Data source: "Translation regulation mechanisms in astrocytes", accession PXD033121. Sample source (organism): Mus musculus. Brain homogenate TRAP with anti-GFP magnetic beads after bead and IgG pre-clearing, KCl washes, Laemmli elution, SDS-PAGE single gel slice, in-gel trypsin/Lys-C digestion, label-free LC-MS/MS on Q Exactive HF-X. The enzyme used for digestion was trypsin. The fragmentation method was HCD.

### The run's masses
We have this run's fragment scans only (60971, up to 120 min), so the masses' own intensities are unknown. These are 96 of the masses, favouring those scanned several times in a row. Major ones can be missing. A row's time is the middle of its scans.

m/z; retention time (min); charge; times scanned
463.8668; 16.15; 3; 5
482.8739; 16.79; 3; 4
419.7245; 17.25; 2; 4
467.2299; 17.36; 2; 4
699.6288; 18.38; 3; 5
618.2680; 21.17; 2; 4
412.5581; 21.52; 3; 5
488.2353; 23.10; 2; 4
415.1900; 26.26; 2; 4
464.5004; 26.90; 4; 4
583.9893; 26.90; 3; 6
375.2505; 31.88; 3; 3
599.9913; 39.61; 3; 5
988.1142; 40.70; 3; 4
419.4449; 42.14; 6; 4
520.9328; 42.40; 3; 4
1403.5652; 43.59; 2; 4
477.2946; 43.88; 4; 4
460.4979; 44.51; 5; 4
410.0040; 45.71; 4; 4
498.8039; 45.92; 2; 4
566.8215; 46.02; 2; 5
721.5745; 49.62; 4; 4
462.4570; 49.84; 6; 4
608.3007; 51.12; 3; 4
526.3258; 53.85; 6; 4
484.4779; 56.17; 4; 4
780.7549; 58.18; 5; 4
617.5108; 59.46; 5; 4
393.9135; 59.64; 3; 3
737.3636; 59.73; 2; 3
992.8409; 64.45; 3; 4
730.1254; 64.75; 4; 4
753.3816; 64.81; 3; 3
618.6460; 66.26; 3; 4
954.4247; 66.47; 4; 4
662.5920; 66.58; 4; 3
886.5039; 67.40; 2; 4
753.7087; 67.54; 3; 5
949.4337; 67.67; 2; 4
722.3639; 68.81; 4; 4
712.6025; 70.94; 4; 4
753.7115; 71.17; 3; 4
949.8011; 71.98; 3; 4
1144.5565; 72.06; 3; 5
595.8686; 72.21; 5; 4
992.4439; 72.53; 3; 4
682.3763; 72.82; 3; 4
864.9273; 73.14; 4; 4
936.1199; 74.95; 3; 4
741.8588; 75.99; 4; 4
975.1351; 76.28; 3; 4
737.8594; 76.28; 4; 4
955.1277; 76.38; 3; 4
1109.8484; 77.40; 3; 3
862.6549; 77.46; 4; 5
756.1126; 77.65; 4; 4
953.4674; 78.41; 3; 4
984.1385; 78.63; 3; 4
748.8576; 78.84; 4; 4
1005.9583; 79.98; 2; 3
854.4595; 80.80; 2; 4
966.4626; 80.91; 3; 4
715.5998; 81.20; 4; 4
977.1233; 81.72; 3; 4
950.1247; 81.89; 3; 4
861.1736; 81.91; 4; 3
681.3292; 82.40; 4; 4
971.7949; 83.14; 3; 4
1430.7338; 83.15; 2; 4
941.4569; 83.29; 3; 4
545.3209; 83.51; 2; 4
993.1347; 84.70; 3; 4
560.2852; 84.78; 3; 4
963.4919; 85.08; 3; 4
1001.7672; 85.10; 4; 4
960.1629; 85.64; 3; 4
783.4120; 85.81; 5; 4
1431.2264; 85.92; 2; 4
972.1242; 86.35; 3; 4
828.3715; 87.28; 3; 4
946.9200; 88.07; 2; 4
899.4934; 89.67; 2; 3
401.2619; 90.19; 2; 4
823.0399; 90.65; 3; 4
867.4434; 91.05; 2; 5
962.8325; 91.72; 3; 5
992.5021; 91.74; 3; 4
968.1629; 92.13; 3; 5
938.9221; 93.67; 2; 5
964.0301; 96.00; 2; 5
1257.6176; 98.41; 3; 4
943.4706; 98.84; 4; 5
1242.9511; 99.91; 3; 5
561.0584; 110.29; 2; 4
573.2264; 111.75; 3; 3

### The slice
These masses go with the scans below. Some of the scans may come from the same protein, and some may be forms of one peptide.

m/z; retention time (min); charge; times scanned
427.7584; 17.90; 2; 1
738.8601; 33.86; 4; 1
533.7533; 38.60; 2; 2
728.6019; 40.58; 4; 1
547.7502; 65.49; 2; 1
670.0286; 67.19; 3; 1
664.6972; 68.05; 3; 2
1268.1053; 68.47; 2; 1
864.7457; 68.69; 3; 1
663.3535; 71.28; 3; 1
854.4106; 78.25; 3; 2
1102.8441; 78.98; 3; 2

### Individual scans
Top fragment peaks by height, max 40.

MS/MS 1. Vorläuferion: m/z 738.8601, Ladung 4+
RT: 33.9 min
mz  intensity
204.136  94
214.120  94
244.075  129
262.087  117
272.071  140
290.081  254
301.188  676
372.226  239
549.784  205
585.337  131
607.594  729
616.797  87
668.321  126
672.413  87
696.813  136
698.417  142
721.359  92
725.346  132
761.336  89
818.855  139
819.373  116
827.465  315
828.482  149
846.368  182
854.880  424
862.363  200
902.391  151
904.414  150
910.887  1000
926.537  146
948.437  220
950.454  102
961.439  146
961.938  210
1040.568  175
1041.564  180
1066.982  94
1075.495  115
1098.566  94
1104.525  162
Fragment matches:
m/z 204.136: y2
m/z 301.188: y3
m/z 372.226: y4
m/z 585.337: y6
m/z 698.417: y7
m/z 827.465: y8
m/z 926.537: y9
m/z 1040.568: y10
m/z 1041.564: y10 M+1
Best match: [Carbamidomethyl]-NHKEEMSQLTGQNSGDVNVEINVAPGK
Confidence in the match: 0.05
Lower-ranked matches: NHKEEMSQLTGQNSGD[Carbamidomethyl]VNVEINVAPGK [0.05]; NHKE[Carbamidomethyl]EMSQLTGQNSGDVNVEINVAPGK [0.05]; NHKEE[Carbamidomethyl]MSQLTGQNSGDVNVEINVAPGK [0.05]
The fragments leave the site open.
Source protein: Keratin, type I cytoskeletal 9 (KRT9, P35527, Homo sapiens) (or a close relative), a common contaminant, if the peptide is right

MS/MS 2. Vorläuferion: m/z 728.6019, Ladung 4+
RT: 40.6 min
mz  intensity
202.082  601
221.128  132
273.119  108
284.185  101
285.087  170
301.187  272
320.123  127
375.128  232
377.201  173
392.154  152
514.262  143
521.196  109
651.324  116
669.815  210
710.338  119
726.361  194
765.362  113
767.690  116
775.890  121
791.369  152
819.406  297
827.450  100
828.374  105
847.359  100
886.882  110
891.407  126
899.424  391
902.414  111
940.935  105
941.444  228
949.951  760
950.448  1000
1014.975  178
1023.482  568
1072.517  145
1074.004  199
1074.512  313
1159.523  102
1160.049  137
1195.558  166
Fragment matches:
m/z 301.187: y3
m/z 827.450: y8
m/z 886.882: b16++
Best match: NHKEEM[Oxidation]SQLTGQNSGDVNVEINVAPGK
Confidence in the match: 0.30
Source protein: Keratin, type I cytoskeletal 9 (KRT9, P35527, Homo sapiens) (or a close relative), a common contaminant, if the peptide is right

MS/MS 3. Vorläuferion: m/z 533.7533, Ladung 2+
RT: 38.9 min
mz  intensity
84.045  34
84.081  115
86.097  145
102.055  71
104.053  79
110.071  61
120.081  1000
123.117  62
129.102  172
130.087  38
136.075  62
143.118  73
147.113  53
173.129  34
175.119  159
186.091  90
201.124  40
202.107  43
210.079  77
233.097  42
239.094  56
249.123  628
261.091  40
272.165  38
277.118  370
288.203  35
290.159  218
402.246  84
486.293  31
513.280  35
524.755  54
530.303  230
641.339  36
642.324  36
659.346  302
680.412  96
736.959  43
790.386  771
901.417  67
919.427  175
Fragment matches:
m/z 175.119: y1
m/z 288.203: y2
m/z 402.246: y3
m/z 530.303: y4
m/z 659.346: y5
m/z 790.386: y6
m/z 919.427: y7
m/z 277.118: b2
m/z 513.280: y4-NH3
m/z 641.339: y5-H2O
m/z 642.324: y5-NH3
m/z 901.417: y7-H2O
m/z 249.123: a2
m/z 233.097: int(EM-CO)
m/z 261.091: int(EM)
m/z 84.045: imm E-H2O
m/z 86.097: imm L/I
m/z 102.055: imm E
m/z 104.053: imm M
m/z 120.081: imm F
Best match: FEMEQNLR
Confidence in the match: 0.99
Source protein: Keratin, type I cytoskeletal 9 (KRT9, P35527, Homo sapiens) (or a close relative), a common contaminant

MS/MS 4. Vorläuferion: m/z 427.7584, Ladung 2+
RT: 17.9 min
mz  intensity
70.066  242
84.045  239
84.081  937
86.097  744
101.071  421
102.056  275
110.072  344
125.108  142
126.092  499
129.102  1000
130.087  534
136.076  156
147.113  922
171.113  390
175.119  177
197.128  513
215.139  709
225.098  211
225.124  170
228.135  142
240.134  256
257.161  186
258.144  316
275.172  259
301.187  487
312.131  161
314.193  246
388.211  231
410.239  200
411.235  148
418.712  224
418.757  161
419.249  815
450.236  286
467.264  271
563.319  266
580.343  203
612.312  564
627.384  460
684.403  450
Fragment matches:
m/z 147.113: y1
m/z 275.172: y2
m/z 627.384: y6
m/z 314.193: y6++
m/z 684.403: y7
m/z 171.113: b1
m/z 228.135: b2
m/z 467.264: b5
m/z 580.343: b6
m/z 129.102: y1-H2O
m/z 130.087: y1-NH3
m/z 257.161: y2-H2O
m/z 258.144: y2-NH3
m/z 450.236: b5-NH3
m/z 563.319: b6-NH3
m/z 418.757: parent-H2O++
m/z 419.249: parent-NH3++
m/z 240.134: int(PAA)
m/z 70.066: imm P
m/z 84.045: imm Q-NH3
m/z 84.081: imm K-NH3
m/z 86.097: imm L/I
m/z 101.071: imm Q
Best match: [Acetyl]-KGPAAIQK
Confidence in the match: 0.90
Source protein: Keratin, type I cytoskeletal 9 (KRT9, P35527, Homo sapiens) (or a close relative), a common contaminant

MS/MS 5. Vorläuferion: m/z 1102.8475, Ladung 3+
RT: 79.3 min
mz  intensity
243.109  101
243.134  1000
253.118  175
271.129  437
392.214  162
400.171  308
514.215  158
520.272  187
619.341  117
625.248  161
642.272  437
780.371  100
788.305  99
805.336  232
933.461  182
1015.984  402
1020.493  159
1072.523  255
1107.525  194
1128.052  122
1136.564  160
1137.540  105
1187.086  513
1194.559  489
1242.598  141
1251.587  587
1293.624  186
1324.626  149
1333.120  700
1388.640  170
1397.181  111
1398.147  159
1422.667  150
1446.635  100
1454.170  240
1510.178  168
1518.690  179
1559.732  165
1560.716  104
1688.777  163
Fragment matches:
m/z 392.214: y4
m/z 520.272: y5
m/z 619.341: y6
m/z 933.461: y9
m/z 1020.493: y10
m/z 1107.525: y11
m/z 1194.559: y12
m/z 1293.624: y13
m/z 1422.667: y14
m/z 1559.732: y15
m/z 780.371: y15++
m/z 1688.777: y16
m/z 1015.984: y19++
m/z 1072.523: y20++
m/z 1136.564: y21++
m/z 1187.086: y22++
m/z 1251.587: y23++
m/z 1333.120: y24++
m/z 1454.170: y26++
m/z 1518.690: y27++
m/z 271.129: b2
m/z 400.171: b3
m/z 514.215: b4
m/z 642.272: b5
m/z 805.336: b6
m/z 1128.052: y21-NH3++
m/z 1242.598: y23-H2O++
m/z 1324.626: y24-NH3++
m/z 1388.640: y25-NH3++
m/z 1510.178: y27-NH3++
m/z 253.118: b2-H2O
m/z 625.248: b5-NH3
m/z 788.305: b6-NH3
m/z 243.134: a2
m/z 243.109: int(NQ)
Best match: [Acetyl]-DIENQYETQITQIEHEVSSSGQEVQSSAK
Confidence in the match: 0.80
Source protein: Keratin, type I cytoskeletal 9 (KRT9, P35527, Homo sapiens) (or a close relative), a common contaminant, if the peptide is right

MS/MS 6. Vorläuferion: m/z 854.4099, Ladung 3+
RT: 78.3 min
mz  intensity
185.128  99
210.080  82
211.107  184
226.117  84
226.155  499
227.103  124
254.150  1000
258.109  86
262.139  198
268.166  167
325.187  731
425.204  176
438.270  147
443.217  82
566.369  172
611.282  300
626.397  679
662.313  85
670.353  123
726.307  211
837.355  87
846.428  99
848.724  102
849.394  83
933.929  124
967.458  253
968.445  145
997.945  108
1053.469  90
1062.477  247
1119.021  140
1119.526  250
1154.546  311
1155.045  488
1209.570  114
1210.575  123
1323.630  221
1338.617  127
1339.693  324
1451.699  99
Fragment matches:
m/z 262.139: y2
m/z 425.204: y3
m/z 611.282: y4
m/z 726.307: y5
m/z 967.458: y7
m/z 1062.477: y17++
m/z 1119.021: y18++
m/z 1154.546: y19++
m/z 254.150: b2
m/z 325.187: b3
m/z 438.270: b4
m/z 1053.469: y17-H2O++
m/z 226.155: a2
m/z 185.128: int(AL)
m/z 1119.526: y18++ M+1
m/z 1155.045: y19++ M+1
Best match: [Delta:H(2)C(2)]-VQALEEANNDLENKIQDWYDK
Confidence in the match: 0.85
Source protein: Keratin, type I cytoskeletal 9 (KRT9, P35527, Homo sapiens) (or a close relative), a common contaminant

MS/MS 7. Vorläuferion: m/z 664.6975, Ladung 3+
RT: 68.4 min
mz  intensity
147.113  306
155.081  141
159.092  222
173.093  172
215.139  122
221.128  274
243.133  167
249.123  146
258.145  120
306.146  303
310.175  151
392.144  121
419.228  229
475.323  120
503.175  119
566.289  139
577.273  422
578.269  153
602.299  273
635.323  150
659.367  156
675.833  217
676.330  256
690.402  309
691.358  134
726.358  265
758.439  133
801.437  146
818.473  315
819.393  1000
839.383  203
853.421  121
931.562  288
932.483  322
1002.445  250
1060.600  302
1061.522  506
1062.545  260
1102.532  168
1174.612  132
Fragment matches:
m/z 147.113: y1
m/z 475.323: y4
m/z 818.473: y7
m/z 931.562: y8
m/z 1060.600: y9
m/z 577.273: b5
m/z 819.393: b7
m/z 932.483: b8
m/z 1061.522: b9
m/z 1174.612: b10
m/z 215.139: int(EL-CO)
m/z 243.133: int(EL)
Best match: [Delta:H(2)C(2)]-HGVQELEIELQSQLSKK
Confidence in the match: 0.80
Source protein: Keratin, type I cytoskeletal 9 (KRT9, P35527, Homo sapiens) (or a close relative), a common contaminant, if the peptide is right

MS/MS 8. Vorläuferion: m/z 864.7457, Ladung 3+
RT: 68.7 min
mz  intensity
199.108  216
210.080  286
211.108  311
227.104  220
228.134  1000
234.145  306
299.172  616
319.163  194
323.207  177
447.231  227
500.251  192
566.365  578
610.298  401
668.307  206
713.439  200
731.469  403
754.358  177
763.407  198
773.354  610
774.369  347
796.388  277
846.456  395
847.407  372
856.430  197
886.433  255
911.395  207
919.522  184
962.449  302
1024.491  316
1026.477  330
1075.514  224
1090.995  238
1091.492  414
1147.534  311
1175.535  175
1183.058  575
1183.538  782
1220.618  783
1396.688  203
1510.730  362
Fragment matches:
m/z 319.163: y2
m/z 668.307: y4
m/z 911.395: y6
m/z 1026.477: y16++
m/z 1090.995: y17++
m/z 1147.534: y18++
m/z 1183.058: y19++
m/z 228.134: b2
m/z 299.172: b3
m/z 211.108: b2-NH3
m/z 1091.492: y17++ M+1
Best match: VQALEEANNDLENKIQDWYD[Carbamidomethyl]K
Confidence in the match: 0.35
Source protein: Keratin, type I cytoskeletal 9 (KRT9, P35527, Homo sapiens) (or a close relative), a common contaminant, if the peptide is right

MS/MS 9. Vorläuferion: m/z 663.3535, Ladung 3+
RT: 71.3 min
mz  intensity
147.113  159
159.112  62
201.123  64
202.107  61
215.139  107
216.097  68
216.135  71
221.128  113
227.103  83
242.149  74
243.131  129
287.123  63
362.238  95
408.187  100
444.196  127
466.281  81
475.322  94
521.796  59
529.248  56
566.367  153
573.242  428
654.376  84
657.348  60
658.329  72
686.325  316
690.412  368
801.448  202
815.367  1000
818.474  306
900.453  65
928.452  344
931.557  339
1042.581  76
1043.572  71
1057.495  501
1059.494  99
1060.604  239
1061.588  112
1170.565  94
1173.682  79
Fragment matches:
m/z 147.113: y1
m/z 362.238: y3
m/z 475.322: y4
m/z 690.412: y6
m/z 818.474: y7
m/z 931.557: y8
m/z 466.281: y8++
m/z 1060.604: y9
m/z 1173.682: y10
m/z 573.242: b5
m/z 287.123: b5++
m/z 686.325: b6
m/z 815.367: b7
m/z 408.187: b7++
m/z 928.452: b8
m/z 1057.495: b9
m/z 529.248: b9++
m/z 1170.565: b10
m/z 801.448: y7-NH3
m/z 1042.581: y9-H2O
m/z 1043.572: y9-NH3
m/z 521.796: y9-H2O++
m/z 658.329: a6
m/z 900.453: a8
m/z 657.348: parent-H2O+++
m/z 201.123: int(LS)
m/z 216.097: int(QS)
m/z 216.135: int(SK)
m/z 242.149: int(LQ)
Best match: HGVQELEIELQSQLSKK + a sodium ion in place of a proton (+21.982 Da) (site open)
Confidence in the match: 0.90
Source protein: Keratin, type I cytoskeletal 9 (KRT9, P35527, Homo sapiens) (or a close relative), a common contaminant

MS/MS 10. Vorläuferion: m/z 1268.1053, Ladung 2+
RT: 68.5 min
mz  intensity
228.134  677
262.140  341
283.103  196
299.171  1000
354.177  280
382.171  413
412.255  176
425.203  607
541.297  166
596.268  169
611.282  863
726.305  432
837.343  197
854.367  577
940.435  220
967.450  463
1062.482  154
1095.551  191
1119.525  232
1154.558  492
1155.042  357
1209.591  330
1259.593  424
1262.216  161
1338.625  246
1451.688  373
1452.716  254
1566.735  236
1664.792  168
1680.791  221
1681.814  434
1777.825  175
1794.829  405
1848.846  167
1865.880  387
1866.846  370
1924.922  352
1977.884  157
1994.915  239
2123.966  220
Against scan 6, this peptide measures about 26.01 Da lighter. The peaks in common include scan 6's y2, y3, y4, y5, y7 and y17++. Moved by the same mass: that scan's b2 to 228.134, b3 to 299.171, b4 to 412.255.
Fragment matches:
m/z 262.140: y2
m/z 425.203: y3
m/z 611.282: y4
m/z 726.305: y5
m/z 854.367: y6
m/z 967.450: y7
m/z 1095.551: y8
m/z 1209.591: y9
m/z 1338.625: y10
m/z 1566.735: y12
m/z 1680.791: y13
m/z 1794.829: y14
m/z 1865.880: y15
m/z 1994.915: y16
m/z 2123.966: y17
m/z 1062.482: y17++
m/z 228.134: b2
m/z 299.171: b3
m/z 412.255: b4
m/z 541.297: b5
m/z 1681.814: b15
m/z 1924.922: b17
m/z 837.343: y6-NH3
m/z 1777.825: y14-NH3
m/z 1848.846: y15-NH3
m/z 1977.884: y16-NH3
m/z 1664.792: b15-NH3
m/z 1259.593: parent-NH3++
Best match: VQALEEANNDLENKIQDWYDK
Confidence in the match: 0.99
Source protein: Keratin, type I cytoskeletal 9 (KRT9, P35527, Homo sapiens) (or a close relative), a common contaminant

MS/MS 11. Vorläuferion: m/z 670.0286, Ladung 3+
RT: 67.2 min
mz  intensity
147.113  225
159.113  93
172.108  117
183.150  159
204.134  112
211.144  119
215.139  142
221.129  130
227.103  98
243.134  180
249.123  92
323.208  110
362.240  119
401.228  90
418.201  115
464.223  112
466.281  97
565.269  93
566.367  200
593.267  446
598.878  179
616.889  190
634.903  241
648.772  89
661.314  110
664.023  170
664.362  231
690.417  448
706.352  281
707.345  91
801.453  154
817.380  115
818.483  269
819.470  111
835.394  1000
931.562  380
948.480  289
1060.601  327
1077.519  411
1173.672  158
Against scan 9, this peptide measures about 20.03 Da heavier. The peaks in common include scan 9's y1, y3, y6, y8, y8++, y9 and y10. Moved by the same mass, divided by the ion's charge: that scan's b5 to 593.267, b6 to 706.352, b7 to 835.394, b7++ to 418.201, b8 to 948.480.
Fragment matches:
m/z 147.113: y1
m/z 362.240: y3
m/z 690.417: y6
m/z 931.562: y8
m/z 466.281: y8++
m/z 1060.601: y9
m/z 1173.672: y10
m/z 464.223: b4
m/z 593.267: b5
m/z 706.352: b6
m/z 835.394: b7
m/z 418.201: b7++
m/z 948.480: b8
m/z 1077.519: b9
m/z 801.453: y7-NH3
m/z 401.228: y7-NH3++
m/z 817.380: b7-H2O
m/z 565.269: a5
m/z 664.023: parent-H2O+++
m/z 215.139: int(EL-CO)
m/z 243.134: int(EL)
m/z 664.362: parent-H2O+++ M+1
Best match: [Acetyl]-HGVQELEIELQSQLSKK
Confidence in the match: 0.75
Source protein: Keratin, type I cytoskeletal 9 (KRT9, P35527, Homo sapiens) (or a close relative), a common contaminant, if the peptide is right

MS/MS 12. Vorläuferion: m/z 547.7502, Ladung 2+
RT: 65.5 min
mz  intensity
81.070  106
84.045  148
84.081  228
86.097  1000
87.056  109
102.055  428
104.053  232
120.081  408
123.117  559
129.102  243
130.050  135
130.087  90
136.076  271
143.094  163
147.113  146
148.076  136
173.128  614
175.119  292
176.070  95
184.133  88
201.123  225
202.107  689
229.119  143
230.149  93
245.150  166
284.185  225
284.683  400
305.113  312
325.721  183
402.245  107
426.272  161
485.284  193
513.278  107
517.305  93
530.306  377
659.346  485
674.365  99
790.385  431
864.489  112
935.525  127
Against scan 3, the neutral mass is about 27.99 Da heavier. Shared peaks include that scan's y1, y3, y4, y5 and y6. Moved by the same mass: that scan's b2 to 305.113.
Fragment matches:
m/z 175.119: y1
m/z 402.245: y3
m/z 530.306: y4
m/z 659.346: y5
m/z 790.385: y6
m/z 176.070: b1
m/z 305.113: b2
m/z 513.278: y4-NH3
m/z 148.076: a1
m/z 84.045: imm E-H2O
m/z 86.097: imm L/I
m/z 87.056: imm N
m/z 102.055: imm E
m/z 104.053: imm M
m/z 120.081: imm F
Best match: [Formyl]-FEMEQNLR
Confidence in the match: 0.85
Source protein: Keratin, type I cytoskeletal 9 (KRT9, P35527, Homo sapiens) (or a close relative), a common contaminant

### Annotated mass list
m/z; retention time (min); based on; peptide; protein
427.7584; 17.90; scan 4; [Acetyl]-KGPAAIQK; KRT9 of Homo sapiens (or a close relative), a contaminant
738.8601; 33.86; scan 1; [Carbamidomethyl]-NHKEEMSQLTGQNSGDVNVEINVAPGK (only a guess); KRT9 of Homo sapiens (or a close relative), a contaminant, if the peptide is right
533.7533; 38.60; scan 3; FEMEQNLR; KRT9 of Homo sapiens (or a close relative), a contaminant
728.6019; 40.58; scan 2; NHKEEM[Oxidation]SQLTGQNSGDVNVEINVAPGK (only a guess); KRT9 of Homo sapiens (or a close relative), a contaminant, if the peptide is right
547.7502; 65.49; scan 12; [Formyl]-FEMEQNLR; KRT9 of Homo sapiens (or a close relative), a contaminant
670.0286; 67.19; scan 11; [Acetyl]-HGVQELEIELQSQLSKK (uncertain); KRT9 of Homo sapiens (or a close relative), a contaminant, if the peptide is right
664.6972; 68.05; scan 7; [Delta:H(2)C(2)]-HGVQELEIELQSQLSKK (uncertain); KRT9 of Homo sapiens (or a close relative), a contaminant, if the peptide is right
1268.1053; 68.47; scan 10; VQALEEANNDLENKIQDWYDK; KRT9 of Homo sapiens (or a close relative), a contaminant
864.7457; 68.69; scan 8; VQALEEANNDLENKIQDWYD[Carbamidomethyl]K (only a guess); KRT9 of Homo sapiens (or a close relative), a contaminant, if the peptide is right
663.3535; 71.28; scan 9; HGVQELEIELQSQLSKK + a sodium ion in place of a proton (+21.982 Da) (site open); KRT9 of Homo sapiens (or a close relative), a contaminant
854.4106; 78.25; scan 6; [Delta:H(2)C(2)]-VQALEEANNDLENKIQDWYDK; KRT9 of Homo sapiens (or a close relative), a contaminant
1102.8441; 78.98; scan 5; [Acetyl]-DIENQYETQITQIEHEVSSSGQEVQSSAK (uncertain); KRT9 of Homo sapiens (or a close relative), a contaminant, if the peptide is right

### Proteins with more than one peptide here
- Scans 3, 4, 6, 9, 10 and 12: 4 peptides of Keratin, type I cytoskeletal 9 (KRT9, P35527, Homo sapiens), a common contaminant. These scans cover residues 171-199, 243-250 and 375-391 of its 623 residues. Scans 1, 2, 5, 7, 8 and 11 may belong here too.